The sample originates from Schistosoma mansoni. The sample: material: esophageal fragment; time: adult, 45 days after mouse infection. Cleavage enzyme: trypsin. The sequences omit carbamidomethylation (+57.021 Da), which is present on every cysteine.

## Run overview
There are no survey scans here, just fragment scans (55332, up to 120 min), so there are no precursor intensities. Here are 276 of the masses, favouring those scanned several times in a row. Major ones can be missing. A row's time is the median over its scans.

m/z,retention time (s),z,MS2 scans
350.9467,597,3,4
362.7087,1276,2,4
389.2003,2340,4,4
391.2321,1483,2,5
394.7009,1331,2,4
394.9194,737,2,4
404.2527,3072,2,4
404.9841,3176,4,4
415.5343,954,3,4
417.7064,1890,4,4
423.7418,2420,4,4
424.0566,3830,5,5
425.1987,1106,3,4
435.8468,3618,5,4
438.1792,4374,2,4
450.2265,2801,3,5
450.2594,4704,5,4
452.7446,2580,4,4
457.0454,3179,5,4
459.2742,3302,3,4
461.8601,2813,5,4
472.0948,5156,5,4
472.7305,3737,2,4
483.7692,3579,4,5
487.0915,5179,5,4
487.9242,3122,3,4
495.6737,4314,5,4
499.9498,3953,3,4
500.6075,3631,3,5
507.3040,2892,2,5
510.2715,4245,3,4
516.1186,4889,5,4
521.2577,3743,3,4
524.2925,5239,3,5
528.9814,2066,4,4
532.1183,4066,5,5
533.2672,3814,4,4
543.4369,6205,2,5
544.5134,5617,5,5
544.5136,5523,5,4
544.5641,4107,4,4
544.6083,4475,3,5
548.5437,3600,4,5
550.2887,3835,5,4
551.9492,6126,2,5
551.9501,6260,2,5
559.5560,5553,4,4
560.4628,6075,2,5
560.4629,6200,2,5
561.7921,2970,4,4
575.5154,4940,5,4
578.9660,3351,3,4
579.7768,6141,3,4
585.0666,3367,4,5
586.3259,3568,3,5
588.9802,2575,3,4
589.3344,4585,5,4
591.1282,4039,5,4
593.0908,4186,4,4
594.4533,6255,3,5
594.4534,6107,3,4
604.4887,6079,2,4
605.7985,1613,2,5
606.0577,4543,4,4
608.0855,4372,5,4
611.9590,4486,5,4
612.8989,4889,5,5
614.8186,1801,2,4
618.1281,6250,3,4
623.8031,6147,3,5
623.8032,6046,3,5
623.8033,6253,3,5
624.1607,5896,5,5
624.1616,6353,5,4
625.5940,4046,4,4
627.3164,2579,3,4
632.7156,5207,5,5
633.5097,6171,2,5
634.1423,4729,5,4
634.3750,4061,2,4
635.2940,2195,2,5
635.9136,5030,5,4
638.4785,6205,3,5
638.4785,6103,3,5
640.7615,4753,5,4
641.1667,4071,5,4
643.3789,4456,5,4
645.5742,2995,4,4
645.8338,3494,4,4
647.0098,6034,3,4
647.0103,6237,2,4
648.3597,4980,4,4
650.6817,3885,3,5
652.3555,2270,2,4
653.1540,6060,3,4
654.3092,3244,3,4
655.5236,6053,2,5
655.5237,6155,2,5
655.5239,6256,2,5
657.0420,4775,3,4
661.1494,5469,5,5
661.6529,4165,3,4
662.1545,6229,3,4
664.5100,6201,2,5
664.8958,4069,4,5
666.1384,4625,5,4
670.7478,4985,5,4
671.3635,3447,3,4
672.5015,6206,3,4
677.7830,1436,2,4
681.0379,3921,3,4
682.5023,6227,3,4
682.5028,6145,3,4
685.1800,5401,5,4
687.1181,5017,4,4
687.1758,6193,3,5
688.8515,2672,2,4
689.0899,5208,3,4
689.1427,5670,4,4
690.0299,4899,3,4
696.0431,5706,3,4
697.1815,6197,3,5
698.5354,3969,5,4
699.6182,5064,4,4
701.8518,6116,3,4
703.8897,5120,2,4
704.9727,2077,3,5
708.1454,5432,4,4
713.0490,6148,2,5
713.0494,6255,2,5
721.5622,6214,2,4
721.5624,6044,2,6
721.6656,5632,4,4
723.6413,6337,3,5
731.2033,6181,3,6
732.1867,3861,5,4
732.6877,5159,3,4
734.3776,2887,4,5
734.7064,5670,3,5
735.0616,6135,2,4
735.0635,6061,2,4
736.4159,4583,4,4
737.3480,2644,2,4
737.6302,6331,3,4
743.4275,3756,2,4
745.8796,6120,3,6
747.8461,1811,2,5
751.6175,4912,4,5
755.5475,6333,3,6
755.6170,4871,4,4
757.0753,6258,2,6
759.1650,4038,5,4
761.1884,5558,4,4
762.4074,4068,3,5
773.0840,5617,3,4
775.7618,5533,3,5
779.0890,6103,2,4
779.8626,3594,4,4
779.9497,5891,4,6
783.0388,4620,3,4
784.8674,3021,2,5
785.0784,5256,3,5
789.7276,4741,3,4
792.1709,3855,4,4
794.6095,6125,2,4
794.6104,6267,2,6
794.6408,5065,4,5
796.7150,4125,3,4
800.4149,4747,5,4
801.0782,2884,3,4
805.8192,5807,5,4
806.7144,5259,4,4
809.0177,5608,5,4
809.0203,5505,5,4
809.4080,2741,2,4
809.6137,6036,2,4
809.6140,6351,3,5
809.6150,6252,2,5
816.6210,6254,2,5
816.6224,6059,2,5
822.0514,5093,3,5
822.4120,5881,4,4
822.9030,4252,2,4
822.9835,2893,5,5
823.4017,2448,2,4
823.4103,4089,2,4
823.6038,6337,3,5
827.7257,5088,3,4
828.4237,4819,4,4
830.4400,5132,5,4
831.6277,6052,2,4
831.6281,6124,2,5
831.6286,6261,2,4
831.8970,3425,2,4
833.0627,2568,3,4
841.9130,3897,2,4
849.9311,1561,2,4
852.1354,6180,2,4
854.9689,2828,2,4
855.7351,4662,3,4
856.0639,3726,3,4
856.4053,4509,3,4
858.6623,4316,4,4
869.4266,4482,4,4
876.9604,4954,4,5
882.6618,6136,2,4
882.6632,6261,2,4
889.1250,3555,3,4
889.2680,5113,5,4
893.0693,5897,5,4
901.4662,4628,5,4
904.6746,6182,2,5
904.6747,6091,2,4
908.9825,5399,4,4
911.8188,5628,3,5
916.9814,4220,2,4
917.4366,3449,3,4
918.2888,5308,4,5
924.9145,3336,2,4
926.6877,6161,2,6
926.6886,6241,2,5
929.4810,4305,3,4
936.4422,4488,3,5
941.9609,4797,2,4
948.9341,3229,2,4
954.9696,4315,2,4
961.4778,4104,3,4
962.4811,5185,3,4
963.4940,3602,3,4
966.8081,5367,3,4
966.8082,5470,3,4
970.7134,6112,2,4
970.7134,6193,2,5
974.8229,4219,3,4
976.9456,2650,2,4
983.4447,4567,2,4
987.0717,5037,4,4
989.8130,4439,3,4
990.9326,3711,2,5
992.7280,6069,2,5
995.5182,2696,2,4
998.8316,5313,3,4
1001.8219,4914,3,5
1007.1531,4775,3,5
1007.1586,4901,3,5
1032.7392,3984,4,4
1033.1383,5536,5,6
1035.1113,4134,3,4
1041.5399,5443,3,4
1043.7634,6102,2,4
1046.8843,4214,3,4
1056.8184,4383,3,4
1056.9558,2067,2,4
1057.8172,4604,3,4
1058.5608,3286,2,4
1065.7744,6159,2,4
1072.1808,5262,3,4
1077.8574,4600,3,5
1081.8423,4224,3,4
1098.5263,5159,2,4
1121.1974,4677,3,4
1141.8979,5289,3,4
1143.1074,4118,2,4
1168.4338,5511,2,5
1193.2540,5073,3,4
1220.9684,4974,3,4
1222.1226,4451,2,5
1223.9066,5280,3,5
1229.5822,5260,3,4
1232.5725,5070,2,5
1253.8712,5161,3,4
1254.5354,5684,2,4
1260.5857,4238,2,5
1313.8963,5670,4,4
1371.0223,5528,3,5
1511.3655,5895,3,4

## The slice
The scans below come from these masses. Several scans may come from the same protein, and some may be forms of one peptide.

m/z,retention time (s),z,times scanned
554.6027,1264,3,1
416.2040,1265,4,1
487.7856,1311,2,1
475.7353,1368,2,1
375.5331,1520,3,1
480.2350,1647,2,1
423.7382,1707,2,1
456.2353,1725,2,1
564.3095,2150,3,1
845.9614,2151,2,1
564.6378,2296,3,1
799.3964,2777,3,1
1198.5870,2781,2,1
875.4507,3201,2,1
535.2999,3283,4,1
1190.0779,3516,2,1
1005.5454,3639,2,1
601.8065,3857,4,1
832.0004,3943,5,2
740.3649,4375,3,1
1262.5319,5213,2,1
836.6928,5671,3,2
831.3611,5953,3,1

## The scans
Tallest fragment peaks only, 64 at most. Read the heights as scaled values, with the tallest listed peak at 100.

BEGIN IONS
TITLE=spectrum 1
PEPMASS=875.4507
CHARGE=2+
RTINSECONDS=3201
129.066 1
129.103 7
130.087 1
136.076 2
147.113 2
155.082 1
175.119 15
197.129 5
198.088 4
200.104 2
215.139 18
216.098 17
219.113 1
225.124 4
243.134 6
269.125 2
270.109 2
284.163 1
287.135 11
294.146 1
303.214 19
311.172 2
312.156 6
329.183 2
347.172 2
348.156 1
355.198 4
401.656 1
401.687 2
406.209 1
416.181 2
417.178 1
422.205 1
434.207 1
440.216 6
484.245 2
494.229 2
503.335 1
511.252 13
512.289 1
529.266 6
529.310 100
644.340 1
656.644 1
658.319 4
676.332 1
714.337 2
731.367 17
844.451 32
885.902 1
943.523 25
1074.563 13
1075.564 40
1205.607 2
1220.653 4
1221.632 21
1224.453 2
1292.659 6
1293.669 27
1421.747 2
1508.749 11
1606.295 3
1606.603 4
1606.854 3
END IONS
Marked peaks: 175.119 is y1 +R | 303.214 is y2 +K | 529.310 is y4 +PE | 644.340 is y5 +D | 731.367 is y6 +S | 844.451 is y7 +L | 943.523 is y8 +V | 1074.563 is y9 +M | 1221.632 is y10 +F | 1292.659 is y11 +A | 243.134 is b2 +EI | 529.266 is b5 +SQA | 676.332 is b6 +F | 512.289 is y4-NH3 | 714.337 is y6-NH3 | 225.124 is b2-H2O | 312.156 is b3-H2O | 440.216 is b4-H2O | 511.252 is b5-H2O | 658.319 is b6-H2O | 215.139 is a2 | 198.088 is int(SQ-H2O) | 200.104 is int(QA) | 216.098 is int(SQ) | 219.113 is int(AF) | 269.125 is int(SQA-H2O) | 287.135 is int(SQA) | 311.172 is int(ISQ-H2O) | 329.183 is int(ISQ) | 347.172 is int(QAF) | 355.198 is int(PEK) | 434.207 is int(SQAF)
First choice: EISQAFMVLSDPEKR (confidence 99%)
Protein: Putative hsp40, subfamily A, members 1,2,4 (G4V805)

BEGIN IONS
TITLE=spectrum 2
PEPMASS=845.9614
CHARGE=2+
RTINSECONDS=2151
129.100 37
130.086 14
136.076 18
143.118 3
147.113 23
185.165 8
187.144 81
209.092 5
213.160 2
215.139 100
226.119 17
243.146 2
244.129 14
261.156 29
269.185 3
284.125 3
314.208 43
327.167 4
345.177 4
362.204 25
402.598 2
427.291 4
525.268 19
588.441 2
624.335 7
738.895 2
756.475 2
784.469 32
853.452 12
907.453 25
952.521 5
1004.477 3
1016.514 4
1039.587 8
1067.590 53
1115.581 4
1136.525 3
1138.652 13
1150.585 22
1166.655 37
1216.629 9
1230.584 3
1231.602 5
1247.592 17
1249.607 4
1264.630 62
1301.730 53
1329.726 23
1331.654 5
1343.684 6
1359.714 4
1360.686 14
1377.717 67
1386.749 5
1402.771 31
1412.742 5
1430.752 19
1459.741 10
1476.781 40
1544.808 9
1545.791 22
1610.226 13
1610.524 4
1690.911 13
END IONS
Marked peaks: 147.113 is y1 +K | 261.156 is y2 +N | 362.204 is y3 +T | 525.268 is y4 +Y | 624.335 is y5 +V | 907.453 is y8 +PGE | 1150.585 is y10 +SR | 1264.630 is y11 +N | 1377.717 is y12 +I | 1476.781 is y13 +V | 738.895 is y13 2+ | 215.139 is b2 +TL | 314.208 is b3 +V | 427.291 is b4 +I | 784.469 is b7 +NSR | 1067.590 is b10 +PGE | 1166.655 is b11 +V | 1329.726 is b12 +Y | 1544.808 is b14 +TN | 130.086 is y1-NH3 | 243.146 is y2-H2O | 244.129 is y2-NH3 | 345.177 is y3-NH3 | 1247.592 is y11-NH3 | 1359.714 is y12-H2O | 1360.686 is y12-NH3 | 1412.742 is b13-H2O | 187.144 is a2 | 756.475 is a7 | 1039.587 is a10 | 1138.652 is a11 | 1301.730 is a12 | 1690.911 is precursor | 185.165 is int(LV-CO) | 213.160 is int(LV) | 284.125 is int(PGE) | 136.076 is Imm-Y
First choice: TLVINSRPGEVYTNK (confidence 99%)
Protein: Putative hsp40, subfamily A, members 1,2,4 (G4V805)

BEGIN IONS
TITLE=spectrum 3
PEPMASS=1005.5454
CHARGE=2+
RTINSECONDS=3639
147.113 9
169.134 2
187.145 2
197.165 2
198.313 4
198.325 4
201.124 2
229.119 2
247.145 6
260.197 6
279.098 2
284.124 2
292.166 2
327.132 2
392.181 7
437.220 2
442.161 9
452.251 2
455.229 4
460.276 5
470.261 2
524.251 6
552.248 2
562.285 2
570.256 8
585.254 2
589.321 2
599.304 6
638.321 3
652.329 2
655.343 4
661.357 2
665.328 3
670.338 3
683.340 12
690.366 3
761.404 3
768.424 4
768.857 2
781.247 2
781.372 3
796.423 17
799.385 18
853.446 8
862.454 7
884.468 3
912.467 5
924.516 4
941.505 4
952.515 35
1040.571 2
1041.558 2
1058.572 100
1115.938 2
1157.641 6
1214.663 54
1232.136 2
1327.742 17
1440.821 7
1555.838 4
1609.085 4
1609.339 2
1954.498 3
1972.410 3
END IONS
Marked peaks: 147.113 is y1 +K | 260.197 is y2 +I | 460.276 is y4 +AE | 589.321 is y5 +E | 690.366 is y6 +T | 761.404 is y7 +A | 862.454 is y8 +T | 1058.572 is y10 +PV | 1157.641 is y11 +V | 1214.663 is y12 +G | 1327.742 is y13 +L | 1440.821 is y14 +L | 292.166 is b2 +KY | 455.229 is b3 +Y | 570.256 is b4 +D | 683.340 is b5 +L | 796.423 is b6 +L | 853.446 is b7 +G | 952.515 is b8 +V | 1040.571 is y10-H2O | 437.220 is b3-H2O | 552.248 is b4-H2O | 665.328 is b5-H2O | 655.343 is a5 | 768.424 is a6 | 924.516 is a8 | 201.124 is int(VT) | 229.119 is int(DL) | 279.098 is int(YD) | 327.132 is int(YY) | 392.181 is int(YDL) | 442.161 is int(YYD) | 470.261 is int(PVTAT) | 599.304 is int(PVTATE)
First choice: KYYDLLGVPVTATEAEIK (confidence 99%)
Protein: Putative hsp40, subfamily A, members 1,2,4 (G4V805)

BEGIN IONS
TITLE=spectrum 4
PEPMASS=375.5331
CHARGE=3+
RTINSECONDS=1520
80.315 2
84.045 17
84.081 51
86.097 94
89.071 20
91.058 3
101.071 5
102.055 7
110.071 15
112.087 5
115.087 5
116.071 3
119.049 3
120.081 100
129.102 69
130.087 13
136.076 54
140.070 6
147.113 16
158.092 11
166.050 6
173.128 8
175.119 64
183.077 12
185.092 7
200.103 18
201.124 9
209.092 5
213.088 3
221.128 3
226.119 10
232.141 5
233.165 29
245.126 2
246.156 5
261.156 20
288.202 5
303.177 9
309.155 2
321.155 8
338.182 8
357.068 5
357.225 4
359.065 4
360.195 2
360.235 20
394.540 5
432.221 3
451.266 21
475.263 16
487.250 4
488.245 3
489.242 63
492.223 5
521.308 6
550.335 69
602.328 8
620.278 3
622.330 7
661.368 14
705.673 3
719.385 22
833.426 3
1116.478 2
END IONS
Marked peaks: 175.119 is y1 +R | 232.141 is y2 +G | 360.235 is y3 +K | 475.263 is y4 +D | 622.330 is y5 +F | 719.385 is y6 +P | 360.195 is y6 2+ | 833.426 is y7 +N | 158.092 is y1-NH3 | 84.081 is Imm-K-NH3 | 112.087 is Imm-R-NH3 | 120.081 is Imm-F | 136.076 is Imm-Y
First choice: YKNPFDKGR (confidence 99%)
Protein: Putative hsp40, subfamily A, members 1,2,4 (G4V805)

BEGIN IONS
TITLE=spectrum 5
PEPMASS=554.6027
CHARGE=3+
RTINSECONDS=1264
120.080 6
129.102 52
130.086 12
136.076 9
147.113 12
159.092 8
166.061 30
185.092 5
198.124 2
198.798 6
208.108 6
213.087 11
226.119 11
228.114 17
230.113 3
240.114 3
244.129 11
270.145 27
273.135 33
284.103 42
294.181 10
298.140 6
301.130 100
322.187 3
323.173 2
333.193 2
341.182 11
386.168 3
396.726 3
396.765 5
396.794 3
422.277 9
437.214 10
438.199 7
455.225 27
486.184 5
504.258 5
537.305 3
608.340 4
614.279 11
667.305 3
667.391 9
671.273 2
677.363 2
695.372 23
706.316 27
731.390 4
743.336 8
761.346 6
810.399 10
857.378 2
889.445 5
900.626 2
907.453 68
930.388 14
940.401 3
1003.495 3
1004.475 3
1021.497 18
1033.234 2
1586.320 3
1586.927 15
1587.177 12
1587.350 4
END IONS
Marked peaks: 147.113 is y1 +K | 294.181 is y2 +F | 422.277 is y3 +K | 537.305 is y4 +D | 608.340 is y5 +A | 695.372 is y6 +S | 810.399 is y7 +D | 907.453 is y8 +P | 1021.497 is y9 +N | 301.130 is b2 +YH | 129.102 is y1-H2O | 130.086 is y1-NH3 | 677.363 is y6-H2O | 889.445 is y8-H2O | 1003.495 is y9-H2O | 1004.475 is y9-NH3 | 273.135 is a2 | 185.092 is int(PD-CO) | 213.087 is int(PD) | 244.129 is int(DK) | 341.182 is int(PDK) | 455.225 is int(PDKN) | 486.184 is int(PDSAD) | 614.279 is int(PDSADK) | 667.305 is int(PDKNPD) | 120.080 is Imm-F | 136.076 is Imm-Y
First choice: YHPDKNPDSADKFK (confidence 99%)
Protein: Putative hsp40, subfamily A, members 1,2,4 (G4V805)

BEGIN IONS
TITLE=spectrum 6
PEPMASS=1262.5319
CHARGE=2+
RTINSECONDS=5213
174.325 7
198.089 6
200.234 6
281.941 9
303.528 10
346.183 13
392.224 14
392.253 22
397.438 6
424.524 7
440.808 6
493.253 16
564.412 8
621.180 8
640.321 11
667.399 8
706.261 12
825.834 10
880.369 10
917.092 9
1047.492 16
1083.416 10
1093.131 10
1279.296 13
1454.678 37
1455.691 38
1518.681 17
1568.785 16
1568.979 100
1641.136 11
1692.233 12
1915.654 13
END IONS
Marked peaks: 346.183 is y4 | 493.253 is y5 +F | 640.321 is y6 +F | 1518.681 is y13
First choice: EGGVESGGM(ox)ADPMDIFQM(ox)FFGGGR (confidence 30%); else EGGVESGGM(ox)ADPM(ox)DIFQMFFGGGR (confidence 25%); else another sequence or form (confidence 45%)
Protein: Putative hsp40, subfamily A, members 1,2,4 (G4V805), if the peptide is right

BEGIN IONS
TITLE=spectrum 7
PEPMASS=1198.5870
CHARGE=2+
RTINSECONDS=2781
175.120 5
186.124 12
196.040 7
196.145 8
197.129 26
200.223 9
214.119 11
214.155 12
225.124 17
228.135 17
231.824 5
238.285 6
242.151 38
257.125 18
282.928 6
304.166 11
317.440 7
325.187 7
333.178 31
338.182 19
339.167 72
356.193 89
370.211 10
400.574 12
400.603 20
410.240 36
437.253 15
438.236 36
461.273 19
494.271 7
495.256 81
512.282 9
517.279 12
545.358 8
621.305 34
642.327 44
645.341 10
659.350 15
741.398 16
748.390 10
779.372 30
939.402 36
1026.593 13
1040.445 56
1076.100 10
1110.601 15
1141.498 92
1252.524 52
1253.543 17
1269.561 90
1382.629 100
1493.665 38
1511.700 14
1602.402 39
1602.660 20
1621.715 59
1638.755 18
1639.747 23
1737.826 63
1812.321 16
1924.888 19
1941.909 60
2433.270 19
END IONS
Marked peaks: 333.178 is y3 +GEK | 461.273 is y4 +K | 621.305 is y5 +C | 779.372 is y7 +SA | 939.402 is y8 +C | 1040.445 is y9 +T | 1141.498 is y10 +T | 1269.561 is y11 +Q | 1382.629 is y12 +I | 1638.755 is y14 +QQ | 1737.826 is y15 +V | 1941.909 is y17 +GF | 242.151 is b2 +QL | 356.193 is b3 +N | 512.282 is b5 +VG | 659.350 is b6 +F | 1252.524 is y11-NH3 | 1493.665 is y13-NH3 | 1621.715 is y14-NH3 | 1924.888 is y17-NH3 | 225.124 is b2-NH3 | 338.182 is b3-H2O | 339.167 is b3-NH3 | 437.253 is b4-H2O | 438.236 is b4-NH3 | 494.271 is b5-H2O | 495.256 is b5-NH3 | 642.327 is b6-NH3 | 741.398 is b7-NH3 | 1110.601 is b10-NH3 | 214.155 is a2 | 186.124 is int(KG) | 214.119 is int(NV) | 228.135 is int(LN) | 257.125 is int(QQ) | 304.166 is int(VGF) | 370.211 is int(QQI) | 1639.747 is y14 13C
First choice: QLNVGFVQQIQTTCSACKGEK (confidence 99%)
Protein: Putative hsp40, subfamily A, members 1,2,4 (G4V805)

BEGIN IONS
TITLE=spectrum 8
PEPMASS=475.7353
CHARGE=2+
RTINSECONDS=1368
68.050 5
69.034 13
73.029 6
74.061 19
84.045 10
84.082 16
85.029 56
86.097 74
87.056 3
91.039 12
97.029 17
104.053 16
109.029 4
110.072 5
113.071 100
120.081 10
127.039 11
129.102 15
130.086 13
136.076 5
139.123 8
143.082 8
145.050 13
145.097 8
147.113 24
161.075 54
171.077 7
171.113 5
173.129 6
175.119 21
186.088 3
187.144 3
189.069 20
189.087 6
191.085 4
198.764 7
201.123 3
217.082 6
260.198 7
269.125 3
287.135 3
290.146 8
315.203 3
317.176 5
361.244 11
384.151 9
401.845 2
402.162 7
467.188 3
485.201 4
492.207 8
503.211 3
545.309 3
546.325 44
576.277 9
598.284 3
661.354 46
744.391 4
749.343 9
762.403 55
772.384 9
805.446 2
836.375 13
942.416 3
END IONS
Marked peaks: 147.113 is y1 +K | 260.198 is y2 +I | 361.244 is y3 +T | 546.325 is y5 +GQ | 661.354 is y6 +D | 762.403 is y7 +T | 189.069 is b2 +GM | 129.102 is y1-H2O | 130.086 is y1-NH3 | 744.391 is y7-H2O | 161.075 is a2 | 186.088 is int(GQ) | 189.087 is int(TD-CO) | 217.082 is int(TD) | 269.125 is int(GQT-H2O) | 287.135 is int(GQT) | 402.162 is int(TDGQ) | 74.061 is Imm-T | 84.045 is Imm-Q-NH3 | 84.082 is Imm-K-NH3 | 86.097 is Imm-L/I | 104.053 is Imm-M
First choice: GMTDGQTIK (confidence 99%)
Protein: Putative hsp40, subfamily A, members 1,2,4 (G4V805)

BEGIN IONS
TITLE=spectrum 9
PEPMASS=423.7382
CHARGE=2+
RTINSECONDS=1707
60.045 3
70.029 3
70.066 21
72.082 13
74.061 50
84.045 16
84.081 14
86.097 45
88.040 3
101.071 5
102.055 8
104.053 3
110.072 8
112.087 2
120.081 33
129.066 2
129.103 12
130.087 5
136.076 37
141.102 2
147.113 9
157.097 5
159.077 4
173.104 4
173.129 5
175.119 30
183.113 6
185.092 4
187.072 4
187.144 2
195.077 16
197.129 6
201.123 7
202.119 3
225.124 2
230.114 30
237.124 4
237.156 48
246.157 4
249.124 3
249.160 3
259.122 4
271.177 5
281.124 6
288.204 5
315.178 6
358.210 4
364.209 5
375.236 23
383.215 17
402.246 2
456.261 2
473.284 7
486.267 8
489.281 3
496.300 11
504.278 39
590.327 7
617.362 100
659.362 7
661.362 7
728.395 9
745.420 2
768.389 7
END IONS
Marked peaks: 175.119 is y1 +R | 288.204 is y2 +L | 375.236 is y3 +S | 504.278 is y4 +E | 617.362 is y5 +L | 745.420 is y6 +Q | 230.114 is b2 +TQ | 271.177 is y2-NH3 | 358.210 is y3-NH3 | 486.267 is y4-H2O | 728.395 is y6-NH3 | 364.209 is y6-H2O 2+ | 74.061 is a1 | 202.119 is a2 | 173.129 is int(SL-CO) | 183.113 is int(SL-H2O) | 201.123 is int(SL) | 60.045 is Imm-S | 84.045 is Imm-E-H2O | 86.097 is Imm-L/I | 101.071 is Imm-Q | 102.055 is Imm-E | 112.087 is Imm-R-NH3
First choice: TQLESLR (confidence 99%)
Protein: Putative hsp40, subfamily A, members 1,2,4 (G4V805)

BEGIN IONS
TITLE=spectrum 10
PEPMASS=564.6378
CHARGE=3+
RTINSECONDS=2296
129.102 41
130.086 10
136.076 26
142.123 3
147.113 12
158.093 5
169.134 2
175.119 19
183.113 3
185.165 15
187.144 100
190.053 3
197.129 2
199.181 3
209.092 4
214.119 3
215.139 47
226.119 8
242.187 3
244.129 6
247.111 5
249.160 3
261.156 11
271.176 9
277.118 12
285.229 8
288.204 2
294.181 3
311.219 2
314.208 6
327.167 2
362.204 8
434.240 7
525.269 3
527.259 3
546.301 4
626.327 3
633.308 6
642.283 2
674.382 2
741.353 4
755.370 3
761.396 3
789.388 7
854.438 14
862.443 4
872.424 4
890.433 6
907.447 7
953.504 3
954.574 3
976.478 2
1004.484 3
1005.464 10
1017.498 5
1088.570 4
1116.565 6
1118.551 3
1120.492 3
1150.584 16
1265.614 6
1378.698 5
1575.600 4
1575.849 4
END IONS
Against scan 2, the neutral mass is about 0.98 Da heavier. Recurring here: that scan's b2, b3, y1, y2, y3, y4, y8 and y10. Moved by the same mass: scan 2's y11 to 1265.614, y12 to 1378.698.
Marked peaks: 147.113 is y1 +K | 261.156 is y2 +N | 362.204 is y3 +T | 525.269 is y4 +Y | 907.447 is y8 | 1150.584 is y10 +SR | 1265.614 is y11 +N(deam) | 633.308 is y11 2+ | 1378.698 is y12 +I | 215.139 is b2 +TL | 314.208 is b3 +V | 129.102 is y1-H2O | 130.086 is y1-NH3 | 244.129 is y2-NH3 | 890.433 is y8-NH3 | 197.129 is b2-H2O | 187.144 is a2 | 136.076 is Imm-Y
First choice: TLVIN(deam)SRPGEVYTNK (confidence 99%)
Protein: Putative hsp40, subfamily A, members 1,2,4 (G4V805)

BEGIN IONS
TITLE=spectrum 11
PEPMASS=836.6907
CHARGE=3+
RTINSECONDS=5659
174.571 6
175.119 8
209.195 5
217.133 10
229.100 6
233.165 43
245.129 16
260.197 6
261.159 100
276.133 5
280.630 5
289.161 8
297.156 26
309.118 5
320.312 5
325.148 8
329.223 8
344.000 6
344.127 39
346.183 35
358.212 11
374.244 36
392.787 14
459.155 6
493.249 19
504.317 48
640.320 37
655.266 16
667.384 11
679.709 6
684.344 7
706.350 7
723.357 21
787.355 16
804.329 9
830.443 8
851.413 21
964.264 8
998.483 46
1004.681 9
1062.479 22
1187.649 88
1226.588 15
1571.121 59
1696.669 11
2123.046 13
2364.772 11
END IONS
Marked peaks: 175.119 is y1 +R | 289.161 is y3 +GG | 346.183 is y4 +G | 493.249 is y5 +F | 640.320 is y6 +F | 787.355 is y7 +M(ox) | 1062.479 is y9 +FQ | 723.357 is y7-CH4SO | 851.413 is y8-CH4SO | 998.483 is y9-CH4SO | 1226.588 is y11-CH4SO | 325.148 is b4-H2O | 655.266 is b8-H2O
First choice: EGGVESGGMADPMDIFQM(ox)FFGGGR (confidence 90%)
Protein: Putative hsp40, subfamily A, members 1,2,4 (G4V805)

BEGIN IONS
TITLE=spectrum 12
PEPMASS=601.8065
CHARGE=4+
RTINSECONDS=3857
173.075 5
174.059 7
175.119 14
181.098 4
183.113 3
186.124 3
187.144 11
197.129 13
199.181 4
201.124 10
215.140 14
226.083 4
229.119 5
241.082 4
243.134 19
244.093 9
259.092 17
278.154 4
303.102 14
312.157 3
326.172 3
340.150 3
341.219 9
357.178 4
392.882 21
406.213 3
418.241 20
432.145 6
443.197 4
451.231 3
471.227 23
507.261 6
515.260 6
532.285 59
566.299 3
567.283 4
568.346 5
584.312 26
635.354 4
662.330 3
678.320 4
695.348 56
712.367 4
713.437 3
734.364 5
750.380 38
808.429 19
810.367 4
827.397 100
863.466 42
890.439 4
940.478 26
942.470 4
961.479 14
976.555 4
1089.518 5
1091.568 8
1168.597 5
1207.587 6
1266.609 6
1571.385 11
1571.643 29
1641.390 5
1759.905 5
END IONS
Marked peaks: 175.119 is y1 +R | 418.241 is y4 +GSV | 532.285 is y5 +N | 695.348 is y6 +Y | 808.429 is y7 +L | 186.124 is b2 +GK | 734.364 is b13 2+ | 515.260 is y5-NH3 | 678.320 is y6-NH3 | 340.150 is b6-H2O 2+ | 1207.587 is b11-H2O
First choice: GKDCVHQLSVTLEELYNGSVR (confidence 90%)
Protein: Putative hsp40, subfamily A, members 1,2,4 (G4V805)

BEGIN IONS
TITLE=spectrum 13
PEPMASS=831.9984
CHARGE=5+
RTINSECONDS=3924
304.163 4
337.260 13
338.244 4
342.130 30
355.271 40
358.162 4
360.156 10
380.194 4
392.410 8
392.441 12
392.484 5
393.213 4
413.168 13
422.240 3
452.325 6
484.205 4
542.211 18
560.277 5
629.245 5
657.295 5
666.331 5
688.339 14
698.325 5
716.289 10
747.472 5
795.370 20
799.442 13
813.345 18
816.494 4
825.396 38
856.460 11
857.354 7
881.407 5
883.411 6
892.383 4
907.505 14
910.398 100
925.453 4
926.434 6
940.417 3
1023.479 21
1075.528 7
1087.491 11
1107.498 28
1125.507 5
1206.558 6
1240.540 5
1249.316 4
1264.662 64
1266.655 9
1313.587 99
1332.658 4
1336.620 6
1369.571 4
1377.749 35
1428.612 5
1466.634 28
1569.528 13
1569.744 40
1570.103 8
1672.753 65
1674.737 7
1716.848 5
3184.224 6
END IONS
Marked peaks: 304.163 is y2 +ER | 560.277 is y4 +QQ | 688.339 is y5 +Q | 825.396 is y6 +H | 940.417 is y7 +D | 1087.491 is y8 +F | 1313.587 is y10 +PE | 657.295 is y10 2+ | 1428.612 is y11 +D | 1672.753 is y13 +PF | 355.271 is b3 +KLL | 452.325 is b4 +P | 747.472 is b7 +PPT | 907.505 is b8 +C | 1264.662 is b11 +IED | 1377.749 is b12 +I | 337.260 is b3-H2O | 338.244 is b3-NH3 | 342.130 is int(PED) | 358.162 is int(IED) | 360.156 is int(PFD) | 380.194 is int(ELH) | 393.213 is int(PPPT) | 413.168 is int(PEDA) | 542.211 is int(PEDAE) | 629.245 is int(PEDAES) | 666.331 is int(PPPTCI) | 716.289 is int(PTCIED)
First choice: KLLPPPTCIEDIPEDAESVELHPFDPEFDHQQQER (confidence 90%)
Protein: Putative hsp40, subfamily A, members 1,2,4 (G4V805)

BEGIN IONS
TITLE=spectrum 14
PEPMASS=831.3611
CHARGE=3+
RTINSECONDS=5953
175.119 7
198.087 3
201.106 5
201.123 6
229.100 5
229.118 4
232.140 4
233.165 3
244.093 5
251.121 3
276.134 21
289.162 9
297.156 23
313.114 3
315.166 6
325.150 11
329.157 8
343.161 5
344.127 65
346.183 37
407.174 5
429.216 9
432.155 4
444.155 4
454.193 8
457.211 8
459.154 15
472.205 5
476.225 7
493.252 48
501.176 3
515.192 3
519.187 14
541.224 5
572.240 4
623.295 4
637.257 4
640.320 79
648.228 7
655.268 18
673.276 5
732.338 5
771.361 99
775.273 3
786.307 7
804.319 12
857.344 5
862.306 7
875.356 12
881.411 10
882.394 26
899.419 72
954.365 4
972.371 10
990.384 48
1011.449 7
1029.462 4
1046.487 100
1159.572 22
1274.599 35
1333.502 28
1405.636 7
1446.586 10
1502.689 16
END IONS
Relative to scan 11, this peptide measures about 15.99 Da lighter. The peaks in common include scan 11's y1, y3, y4, y5 and y6. Moved by the same mass: scan 11's y7 to 771.361, y9 to 1046.487.
Marked peaks: 175.119 is y1 +R | 232.140 is y2 +G | 289.162 is y3 +G | 346.183 is y4 +G | 493.252 is y5 +F | 640.320 is y6 +F | 771.361 is y7 +M | 899.419 is y8 +Q | 1046.487 is y9 +F | 1159.572 is y10 +I | 1274.599 is y11 +D | 1405.636 is y12 +M | 1502.689 is y13 +P | 244.093 is b3 +EGG | 343.161 is b4 +V | 472.205 is b5 +E | 673.276 is b8 +SGG | 804.319 is b9 +M | 875.356 is b10 +A | 990.384 is b11 +D | 1333.502 is b14 +PMD | 1446.586 is b15 +I | 329.157 is y4-NH3 | 476.225 is y5-NH3 | 623.295 is y6-NH3 | 882.394 is y8-NH3 | 1029.462 is y9-NH3 | 325.150 is b4-H2O | 454.193 is b5-H2O | 541.224 is b6-H2O | 655.268 is b8-H2O | 786.307 is b9-H2O | 857.344 is b10-H2O | 972.371 is b11-H2O | 315.166 is a4 | 201.106 is int(PM-CO) | 201.123 is int(VE-CO) | 229.100 is int(PM) | 229.118 is int(VE) | 276.134 is int(FQ) | 344.127 is int(DPM) | 407.174 is int(FQM) | 457.211 is int(PMDI) | 459.154 is int(DPMD) | 732.338 is int(PMDIFQ)
First choice: EGGVESGGMADPMDIFQMFFGGGR (confidence 99%)
Protein: Putative hsp40, subfamily A, members 1,2,4 (G4V805)

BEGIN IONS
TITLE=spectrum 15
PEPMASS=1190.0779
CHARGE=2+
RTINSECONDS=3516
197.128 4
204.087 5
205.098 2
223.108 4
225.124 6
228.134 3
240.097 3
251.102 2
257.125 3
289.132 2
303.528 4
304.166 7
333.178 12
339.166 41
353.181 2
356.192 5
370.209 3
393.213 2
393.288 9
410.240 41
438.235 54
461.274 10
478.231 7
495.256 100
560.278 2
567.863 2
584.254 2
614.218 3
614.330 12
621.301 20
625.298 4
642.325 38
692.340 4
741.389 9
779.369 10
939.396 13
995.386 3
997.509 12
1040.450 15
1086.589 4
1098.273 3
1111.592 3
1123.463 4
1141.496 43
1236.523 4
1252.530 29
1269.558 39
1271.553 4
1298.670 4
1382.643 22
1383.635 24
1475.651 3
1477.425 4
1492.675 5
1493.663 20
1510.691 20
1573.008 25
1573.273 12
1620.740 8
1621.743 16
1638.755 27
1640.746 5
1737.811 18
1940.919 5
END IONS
Relative to scan 7, the neutral mass is about 17.02 Da lighter. Recurring here: scan 7's y7, y8, y9, y10, y11, y12, y14 and y15. Shifted by that mass: that scan's b3 to 339.166, b5 to 495.256, b6 to 642.325.
Marked peaks: 333.178 is y3 +GEK | 461.274 is y4 +K | 621.301 is y5 +C | 692.340 is y6 +A | 779.369 is y7 +S | 939.396 is y8 +C | 1040.450 is y9 +T | 1141.496 is y10 +T | 1269.558 is y11 +Q | 1382.643 is y12 +I | 1510.691 is y13 +Q | 1638.755 is y14 +Q | 1737.811 is y15 +V | 225.124 is b2 +(pyro)-QL | 339.166 is b3 +N | 438.235 is b4 +V | 495.256 is b5 +G | 642.325 is b6 +F | 741.389 is b7 +V | 997.509 is b9 +QQ | 1252.530 is y11-NH3 | 1492.675 is y13-H2O | 1493.663 is y13-NH3 | 1620.740 is y14-H2O | 1621.743 is y14-NH3 | 478.231 is b5-NH3 | 625.298 is b6-NH3 | 197.128 is a2 | 410.240 is a4 | 614.330 is a6 | 205.098 is int(GF) | 228.134 is int(LN) | 257.125 is int(QQ) | 289.132 is int(CK) | 304.166 is int(VGF) | 356.192 is int(VQQ) | 370.209 is int(QQI) | 1383.635 is y12 13C
First choice: (pyro)-QLNVGFVQQIQTTCSACKGEK (confidence 99%)
Protein: Putative hsp40, subfamily A, members 1,2,4 (G4V805)

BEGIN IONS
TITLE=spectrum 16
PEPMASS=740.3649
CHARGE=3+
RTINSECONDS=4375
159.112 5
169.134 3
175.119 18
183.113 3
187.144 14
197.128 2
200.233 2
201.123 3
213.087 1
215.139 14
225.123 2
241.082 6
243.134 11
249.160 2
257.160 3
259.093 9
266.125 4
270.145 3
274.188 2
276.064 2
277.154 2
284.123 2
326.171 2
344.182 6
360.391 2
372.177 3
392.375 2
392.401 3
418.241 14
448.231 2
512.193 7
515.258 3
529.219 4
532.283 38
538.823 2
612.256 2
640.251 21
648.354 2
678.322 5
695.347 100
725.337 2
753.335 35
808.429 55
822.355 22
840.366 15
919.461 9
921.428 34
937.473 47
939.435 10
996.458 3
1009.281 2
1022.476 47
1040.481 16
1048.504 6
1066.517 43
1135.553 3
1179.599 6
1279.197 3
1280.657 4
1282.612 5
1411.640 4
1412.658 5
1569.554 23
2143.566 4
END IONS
Relative to scan 12, this peptide measures about 185.12 Da lighter. The peaks in common include scan 12's y1, y4, y5, y6 and y7.
Marked peaks: 175.119 is y1 +R | 274.188 is y2 +V | 418.241 is y4 +GS | 532.283 is y5 +N | 695.347 is y6 +Y | 808.429 is y7 +L | 937.473 is y8 +E | 1066.517 is y9 +E | 1179.599 is y10 +L | 1280.657 is y11 +T | 276.064 is b2 +DC | 512.193 is b4 +VH | 640.251 is b5 +Q | 753.335 is b6 +L | 840.366 is b7 +S | 939.435 is b8 +V | 1040.481 is b9 +T | 1282.612 is b11 +LE | 1411.640 is b12 +E | 257.160 is y2-NH3 | 515.258 is y5-NH3 | 678.322 is y6-NH3 | 919.461 is y8-H2O | 1048.504 is y9-H2O | 822.355 is b7-H2O | 921.428 is b8-H2O | 1022.476 is b9-H2O | 1135.553 is b10-H2O | 612.256 is a5 | 725.337 is a6 | 183.113 is int(LS-H2O) | 187.144 is int(TL-CO) | 197.128 is int(TL-H2O) | 201.123 is int(LS) | 215.139 is int(TL) | 225.123 is int(LE-H2O) | 241.082 is int(EE-H2O) | 243.134 is int(LE) | 249.160 is int(LY-CO) | 259.093 is int(EE) | 266.125 is int(HQ) | 277.154 is int(LY) | 326.171 is int(TLE-H2O) | 344.182 is int(TLE) | 372.177 is int(LEE)
First choice: DCVHQLSVTLEELYNGSVR (confidence 99%)
Protein: Putative hsp40, subfamily A, members 1,2,4 (G4V805)

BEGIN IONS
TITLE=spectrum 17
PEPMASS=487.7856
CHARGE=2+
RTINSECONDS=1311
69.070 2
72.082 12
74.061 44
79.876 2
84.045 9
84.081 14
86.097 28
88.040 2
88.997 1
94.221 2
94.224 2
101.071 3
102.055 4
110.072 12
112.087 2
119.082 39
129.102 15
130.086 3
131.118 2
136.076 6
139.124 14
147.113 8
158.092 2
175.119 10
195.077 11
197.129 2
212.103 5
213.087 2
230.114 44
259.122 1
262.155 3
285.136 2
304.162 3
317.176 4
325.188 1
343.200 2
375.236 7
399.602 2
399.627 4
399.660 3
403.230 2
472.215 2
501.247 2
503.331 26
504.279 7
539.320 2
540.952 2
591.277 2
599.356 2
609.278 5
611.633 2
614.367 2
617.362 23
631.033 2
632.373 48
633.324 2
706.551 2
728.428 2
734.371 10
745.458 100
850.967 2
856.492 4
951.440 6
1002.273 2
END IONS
Against scan 9, the neutral mass is about 128.09 Da heavier. Shared peaks include scan 9's b2. Shifted by that mass: that scan's y3 to 503.331 (y4 here), y4 to 632.373 (y5 here), y5 to 745.458 (y6 here).
Marked peaks: 147.113 is y1 +K | 503.331 is y4 +SLR | 632.373 is y5 +E | 745.458 is y6 +L | 230.114 is b2 +TQ | 343.200 is b3 +L | 129.102 is y1-H2O | 130.086 is y1-NH3 | 614.367 is y5-H2O | 728.428 is y6-NH3 | 856.492 is y7-NH3 | 212.103 is b2-H2O | 213.087 is b2-NH3 | 325.188 is b3-H2O | 74.061 is a1 | 84.045 is Imm-E-H2O | 84.081 is Imm-K-NH3 | 86.097 is Imm-L/I | 101.071 is Imm-Q | 102.055 is Imm-E | 112.087 is Imm-R-NH3
First choice: TQLESLRK (confidence 99%)
Protein: Putative hsp40, subfamily A, members 1,2,4 (G4V805)

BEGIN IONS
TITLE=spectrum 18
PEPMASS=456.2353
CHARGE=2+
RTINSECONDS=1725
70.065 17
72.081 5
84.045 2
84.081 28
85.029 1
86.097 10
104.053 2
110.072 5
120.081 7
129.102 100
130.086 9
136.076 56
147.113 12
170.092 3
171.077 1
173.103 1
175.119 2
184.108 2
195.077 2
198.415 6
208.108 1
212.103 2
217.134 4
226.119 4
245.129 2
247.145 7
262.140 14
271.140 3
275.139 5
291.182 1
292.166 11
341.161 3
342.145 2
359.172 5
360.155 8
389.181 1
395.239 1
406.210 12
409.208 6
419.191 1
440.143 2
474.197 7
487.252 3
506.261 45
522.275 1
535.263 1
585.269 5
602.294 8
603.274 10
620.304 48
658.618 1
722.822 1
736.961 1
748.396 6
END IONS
Against scan 4, this peptide measures about 213.12 Da lighter. Shifted by that mass: scan 4's y3 to 147.113 (y1 here), y4 to 262.140 (y2 here), y5 to 409.208 (y3 here), y6 to 506.261 (y4 here), y7 to 620.304 (y5 here).
Marked peaks: 147.113 is y1 +K | 262.140 is y2 +D | 409.208 is y3 +F | 506.261 is y4 +P | 620.304 is y5 +N | 748.396 is y6 +K | 292.166 is b2 +YK | 406.210 is b3 +N | 129.102 is y1-H2O | 130.086 is y1-NH3 | 602.294 is y5-H2O | 603.274 is y5-NH3 | 275.139 is b2-NH3 | 389.181 is b3-NH3 | 184.108 is int(NP-CO) | 212.103 is int(NP) | 217.134 is int(PF-CO) | 245.129 is int(PF) | 359.172 is int(NPF) | 360.155 is int(PFD) | 474.197 is int(NPFD) | 70.065 is Imm-P | 84.081 is Imm-K-NH3 | 120.081 is Imm-F | 136.076 is Imm-Y
First choice: YKNPFDK (confidence 99%)
Protein: Putative hsp40, subfamily A, members 1,2,4 (G4V805)

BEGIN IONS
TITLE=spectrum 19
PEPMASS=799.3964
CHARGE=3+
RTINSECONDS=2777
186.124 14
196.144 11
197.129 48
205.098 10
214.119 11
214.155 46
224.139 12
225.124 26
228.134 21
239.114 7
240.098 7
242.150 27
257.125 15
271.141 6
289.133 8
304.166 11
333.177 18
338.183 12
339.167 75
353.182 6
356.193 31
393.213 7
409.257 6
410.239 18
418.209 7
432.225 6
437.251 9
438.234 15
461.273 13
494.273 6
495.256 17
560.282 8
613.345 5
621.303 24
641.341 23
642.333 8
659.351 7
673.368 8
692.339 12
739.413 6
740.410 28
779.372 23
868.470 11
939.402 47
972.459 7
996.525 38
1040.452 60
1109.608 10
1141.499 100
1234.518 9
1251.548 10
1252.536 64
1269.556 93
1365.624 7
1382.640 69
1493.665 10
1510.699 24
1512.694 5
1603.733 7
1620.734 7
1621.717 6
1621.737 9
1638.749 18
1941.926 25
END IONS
The same neutral mass as scan 7, in a different charge state and at about the same time. Recurring here: that scan's y7, y8, y9, y10, y11, y12, y14 and y17.
Marked peaks: 333.177 is y3 +GEK | 461.273 is y4 +K | 621.303 is y5 +C | 692.339 is y6 +A | 779.372 is y7 +S | 939.402 is y8 +C | 1040.452 is y9 +T | 1141.499 is y10 +T | 1269.556 is y11 +Q | 1382.640 is y12 +I | 1510.699 is y13 +Q | 1638.749 is y14 +Q | 1941.926 is y17 +GFV | 242.150 is b2 +QL | 356.193 is b3 +N | 659.351 is b6 +VGF | 1251.548 is y11-H2O | 1252.536 is y11-NH3 | 1365.624 is y12-NH3 | 1493.665 is y13-NH3 | 1620.734 is y14-H2O | 1621.737 is y14-NH3 | 224.139 is b2-H2O | 225.124 is b2-NH3 | 338.183 is b3-H2O | 339.167 is b3-NH3 | 437.251 is b4-H2O | 438.234 is b4-NH3 | 494.273 is b5-H2O | 495.256 is b5-NH3 | 641.341 is b6-H2O | 740.410 is b7-H2O | 868.470 is b8-H2O | 996.525 is b9-H2O | 1109.608 is b10-H2O | 214.155 is a2 | 186.124 is int(KG) | 205.098 is int(GF) | 214.119 is int(NV) | 228.134 is int(LN) | 257.125 is int(QQ) | 271.141 is int(NVG) | 289.133 is int(CK) | 304.166 is int(VGF) | 418.209 is int(NVGF) | 432.225 is int(GFVQ)
First choice: QLNVGFVQQIQTTCSACKGEK (confidence 99%)
Protein: Putative hsp40, subfamily A, members 1,2,4 (G4V805)

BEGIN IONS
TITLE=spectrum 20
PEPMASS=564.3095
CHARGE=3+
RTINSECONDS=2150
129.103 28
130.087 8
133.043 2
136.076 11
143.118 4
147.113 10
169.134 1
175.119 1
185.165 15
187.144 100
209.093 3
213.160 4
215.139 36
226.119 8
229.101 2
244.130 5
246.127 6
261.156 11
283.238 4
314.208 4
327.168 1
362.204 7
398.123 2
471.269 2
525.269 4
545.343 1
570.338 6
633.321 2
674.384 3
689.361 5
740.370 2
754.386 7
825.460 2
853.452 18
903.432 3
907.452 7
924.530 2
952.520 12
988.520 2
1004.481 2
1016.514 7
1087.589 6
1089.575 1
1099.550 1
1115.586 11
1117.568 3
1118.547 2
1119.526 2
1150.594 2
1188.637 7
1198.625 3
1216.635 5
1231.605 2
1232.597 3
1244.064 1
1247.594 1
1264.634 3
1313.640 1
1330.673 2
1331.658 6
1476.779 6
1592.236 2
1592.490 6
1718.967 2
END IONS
The same neutral mass as scan 2, at another charge and at about the same time. The peaks in common include that scan's y1, y2, y3, y4, y8, y10, y11 and y13.
Marked peaks: 147.113 is y1 +K | 261.156 is y2 +N | 362.204 is y3 +T | 525.269 is y4 +Y | 907.452 is y8 | 1150.594 is y10 +SR | 1264.634 is y11 +N | 689.361 is y12 2+ +I | 1476.779 is y13 +V | 215.139 is b2 +TL | 314.208 is b3 +V | 129.103 is y1-H2O | 130.087 is y1-NH3 | 244.130 is y2-NH3 | 1247.594 is y11-NH3 | 187.144 is a2 | 185.165 is int(LV-CO) | 213.160 is int(LV) | 471.269 is int(INSR) | 136.076 is Imm-Y
First choice: TLVINSRPGEVYTNK (confidence 99%)
Protein: Putative hsp40, subfamily A, members 1,2,4 (G4V805)

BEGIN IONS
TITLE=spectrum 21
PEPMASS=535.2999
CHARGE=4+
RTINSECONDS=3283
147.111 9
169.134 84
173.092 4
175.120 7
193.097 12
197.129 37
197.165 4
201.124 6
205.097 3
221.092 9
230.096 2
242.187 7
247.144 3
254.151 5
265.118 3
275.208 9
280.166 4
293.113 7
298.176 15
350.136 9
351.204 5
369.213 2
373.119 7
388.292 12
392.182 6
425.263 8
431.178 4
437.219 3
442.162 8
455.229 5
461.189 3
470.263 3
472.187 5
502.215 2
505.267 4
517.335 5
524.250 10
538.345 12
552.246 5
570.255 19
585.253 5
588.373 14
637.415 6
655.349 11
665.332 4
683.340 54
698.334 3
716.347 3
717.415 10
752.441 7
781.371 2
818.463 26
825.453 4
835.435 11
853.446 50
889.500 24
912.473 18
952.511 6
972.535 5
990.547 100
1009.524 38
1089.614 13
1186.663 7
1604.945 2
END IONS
Relative to scan 3, this peptide measures about 128.09 Da heavier. Shared peaks include that scan's b3, b4, b5, b7, b8 and y1. Moved by the same mass: scan 3's y2 to 388.292 (y3 here), y4 to 588.373 (y5 here), y5 to 717.415 (y6 here), y6 to 818.463 (y7 here), y7 to 889.500 (y8 here).
Marked peaks: 147.111 is y1 +K | 275.208 is y2 +K | 388.292 is y3 +I | 517.335 is y4 +E | 588.373 is y5 +A | 717.415 is y6 +E | 818.463 is y7 +T | 889.500 is y8 +A | 990.547 is y9 +T | 1089.614 is y10 +V | 1186.663 is y11 +P | 455.229 is b3 +KYY | 570.255 is b4 +D | 683.340 is b5 +L | 853.446 is b7 +LG | 952.511 is b8 +V | 972.535 is y9-H2O | 437.219 is b3-H2O | 552.246 is b4-H2O | 665.332 is b5-H2O | 835.435 is b7-H2O | 655.349 is a5 | 825.453 is a7 | 169.134 is int(VP-CO) | 173.092 is int(TA) | 197.129 is int(VP) | 201.124 is int(VT) | 242.187 is int(IK) | 254.151 is int(GVP) | 280.166 is int(PVT-H2O) | 298.176 is int(PVT) | 369.213 is int(PVTA) | 392.182 is int(YDL) | 431.178 is int(TEAE) | 442.162 is int(YYD) | 470.263 is int(PVTAT) | 505.267 is int(YDLL)
First choice: KYYDLLGVPVTATEAEIKK (confidence 99%)
Protein: Putative hsp40, subfamily A, members 1,2,4 (G4V805)
Probable second peptide in the scan: FGYEVPCDVLLHR/3 at m/z 535.60, with 175.120 is y1 | 205.097 is b2 | 425.263 is y3 | 538.345 is y4 | 637.415 is y5 | 752.441 is y6 | 912.473 is y7 | 1009.524 is y8

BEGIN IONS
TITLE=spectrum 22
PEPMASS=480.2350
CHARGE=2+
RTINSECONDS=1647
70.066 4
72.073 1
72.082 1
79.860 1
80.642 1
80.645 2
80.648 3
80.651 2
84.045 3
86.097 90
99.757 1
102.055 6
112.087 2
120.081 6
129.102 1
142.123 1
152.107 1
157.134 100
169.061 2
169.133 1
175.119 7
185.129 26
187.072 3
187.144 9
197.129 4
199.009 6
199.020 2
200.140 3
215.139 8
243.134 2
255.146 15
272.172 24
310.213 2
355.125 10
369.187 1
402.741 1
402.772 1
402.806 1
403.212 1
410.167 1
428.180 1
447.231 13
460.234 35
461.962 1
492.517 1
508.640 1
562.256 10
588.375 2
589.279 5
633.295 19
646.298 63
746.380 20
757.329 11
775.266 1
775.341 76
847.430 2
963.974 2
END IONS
Marked peaks: 175.119 is y1 +R | 272.172 is y2 +P | 403.212 is y3 +M | 460.234 is y4 +G | 589.279 is y5 +E | 646.298 is y6 +G | 775.341 is y7 +E | 185.129 is b2 +AI | 255.146 is y2-NH3 | 757.329 is y7-H2O | 157.134 is a2 | 169.061 is int(EG-H2O) | 187.072 is int(EG) | 243.134 is int(IE) | 70.066 is Imm-P | 84.045 is Imm-E-H2O | 86.097 is Imm-L/I | 102.055 is Imm-E | 112.087 is Imm-R-NH3
First choice: AIEGEGMPR (confidence 99%)
Protein: Putative hsp40, subfamily A, members 1,2,4 (G4V805)
Probable second peptide in the scan: LTLADGSQR/2 at m/z 480.76, with 215.139 is b2 | 447.231 is y4 | 562.256 is y5 | 633.295 is y6 | 746.380 is y7 | 847.430 is y8

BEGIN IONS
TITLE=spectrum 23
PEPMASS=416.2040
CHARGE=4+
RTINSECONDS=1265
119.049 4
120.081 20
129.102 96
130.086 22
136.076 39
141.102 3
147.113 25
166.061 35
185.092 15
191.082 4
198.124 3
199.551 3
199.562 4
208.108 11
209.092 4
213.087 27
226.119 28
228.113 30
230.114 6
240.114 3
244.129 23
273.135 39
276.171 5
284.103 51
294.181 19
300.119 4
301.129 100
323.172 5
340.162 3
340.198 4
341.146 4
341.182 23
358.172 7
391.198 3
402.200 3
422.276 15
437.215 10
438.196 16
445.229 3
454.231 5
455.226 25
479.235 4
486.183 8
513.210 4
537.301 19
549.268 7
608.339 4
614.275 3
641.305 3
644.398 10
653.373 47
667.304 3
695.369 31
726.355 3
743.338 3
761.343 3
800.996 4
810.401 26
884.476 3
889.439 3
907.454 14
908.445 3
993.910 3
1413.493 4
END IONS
The same neutral mass as scan 5, in a different charge state and at about the same time. Recurring here: scan 5's y1, y2, y3, y4, y5, y6, y7 and y8.
Marked peaks: 147.113 is y1 +K | 294.181 is y2 +F | 422.276 is y3 +K | 537.301 is y4 +D | 608.339 is y5 +A | 695.369 is y6 +S | 810.401 is y7 +D | 907.454 is y8 +P | 454.231 is y8 2+ | 301.129 is b2 +YH | 513.210 is b4 +PD | 641.305 is b5 +K | 129.102 is y1-H2O | 130.086 is y1-NH3 | 276.171 is y2-H2O | 889.439 is y8-H2O | 445.229 is y8-H2O 2+ | 273.135 is a2 | 185.092 is int(PD-CO) | 213.087 is int(PD) | 244.129 is int(DK) | 300.119 is int(PDS) | 340.198 is int(KNP) | 341.182 is int(PDK) | 358.172 is int(DKN) | 391.198 is int(DKF) | 402.200 is int(SADK) | 455.226 is int(PDKN) | 486.183 is int(PDSAD) | 614.275 is int(PDSADK) | 667.304 is int(PDKNPD) | 120.081 is Imm-F | 136.076 is Imm-Y
First choice: YHPDKNPDSADKFK (confidence 99%)
Protein: Putative hsp40, subfamily A, members 1,2,4 (G4V805)

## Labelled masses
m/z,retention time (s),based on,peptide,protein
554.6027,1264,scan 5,YHPDKNPDSADKFK,"Putative hsp40, subfamily A, members 1,2,4 (G4V805)"
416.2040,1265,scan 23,YHPDKNPDSADKFK,"Putative hsp40, subfamily A, members 1,2,4 (G4V805)"
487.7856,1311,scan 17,TQLESLRK,"Putative hsp40, subfamily A, members 1,2,4 (G4V805)"
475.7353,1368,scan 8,GMTDGQTIK,"Putative hsp40, subfamily A, members 1,2,4 (G4V805)"
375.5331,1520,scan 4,YKNPFDKGR,"Putative hsp40, subfamily A, members 1,2,4 (G4V805)"
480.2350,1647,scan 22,AIEGEGMPR,"Putative hsp40, subfamily A, members 1,2,4 (G4V805)"
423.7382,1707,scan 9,TQLESLR,"Putative hsp40, subfamily A, members 1,2,4 (G4V805)"
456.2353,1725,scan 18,YKNPFDK,"Putative hsp40, subfamily A, members 1,2,4 (G4V805)"
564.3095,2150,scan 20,TLVINSRPGEVYTNK,"Putative hsp40, subfamily A, members 1,2,4 (G4V805)"
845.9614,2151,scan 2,TLVINSRPGEVYTNK,"Putative hsp40, subfamily A, members 1,2,4 (G4V805)"
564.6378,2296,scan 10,TLVIN(deam)SRPGEVYTNK,"Putative hsp40, subfamily A, members 1,2,4 (G4V805)"
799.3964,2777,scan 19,QLNVGFVQQIQTTCSACKGEK,"Putative hsp40, subfamily A, members 1,2,4 (G4V805)"
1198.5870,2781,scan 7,QLNVGFVQQIQTTCSACKGEK,"Putative hsp40, subfamily A, members 1,2,4 (G4V805)"
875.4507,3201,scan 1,EISQAFMVLSDPEKR,"Putative hsp40, subfamily A, members 1,2,4 (G4V805)"
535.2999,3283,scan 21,KYYDLLGVPVTATEAEIKK,"Putative hsp40, subfamily A, members 1,2,4 (G4V805)"
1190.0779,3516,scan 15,(pyro)-QLNVGFVQQIQTTCSACKGEK,"Putative hsp40, subfamily A, members 1,2,4 (G4V805)"
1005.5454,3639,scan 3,KYYDLLGVPVTATEAEIK,"Putative hsp40, subfamily A, members 1,2,4 (G4V805)"
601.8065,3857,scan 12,GKDCVHQLSVTLEELYNGSVR,"Putative hsp40, subfamily A, members 1,2,4 (G4V805)"
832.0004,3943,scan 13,KLLPPPTCIEDIPEDAESVELHPFDPEFDHQQQER,"Putative hsp40, subfamily A, members 1,2,4 (G4V805)"
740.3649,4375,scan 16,DCVHQLSVTLEELYNGSVR,"Putative hsp40, subfamily A, members 1,2,4 (G4V805)"
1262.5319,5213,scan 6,EGGVESGGM(ox)ADPMDIFQM(ox)FFGGGR (only a guess),"Putative hsp40, subfamily A, members 1,2,4 (G4V805), if the peptide is right"
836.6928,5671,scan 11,EGGVESGGMADPMDIFQM(ox)FFGGGR,"Putative hsp40, subfamily A, members 1,2,4 (G4V805)"
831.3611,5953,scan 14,EGGVESGGMADPMDIFQMFFGGGR,"Putative hsp40, subfamily A, members 1,2,4 (G4V805)"

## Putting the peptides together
- Scans 1, 2, 3, 4, 5, 7, 8, 9, 10, 11, 12, 13, 14, 15, 16, 17, 18, 19, 20, 21, 22 and 23: 16 peptides of Putative hsp40, subfamily A, members 1,2,4 (G4V805). These scans cover residues 6-24, 33-61, 74-97, 104-124, 164-184, 215-223, 284-298, 302-319 and 337-378 of its 401 residues. Scan 6 may belong here too.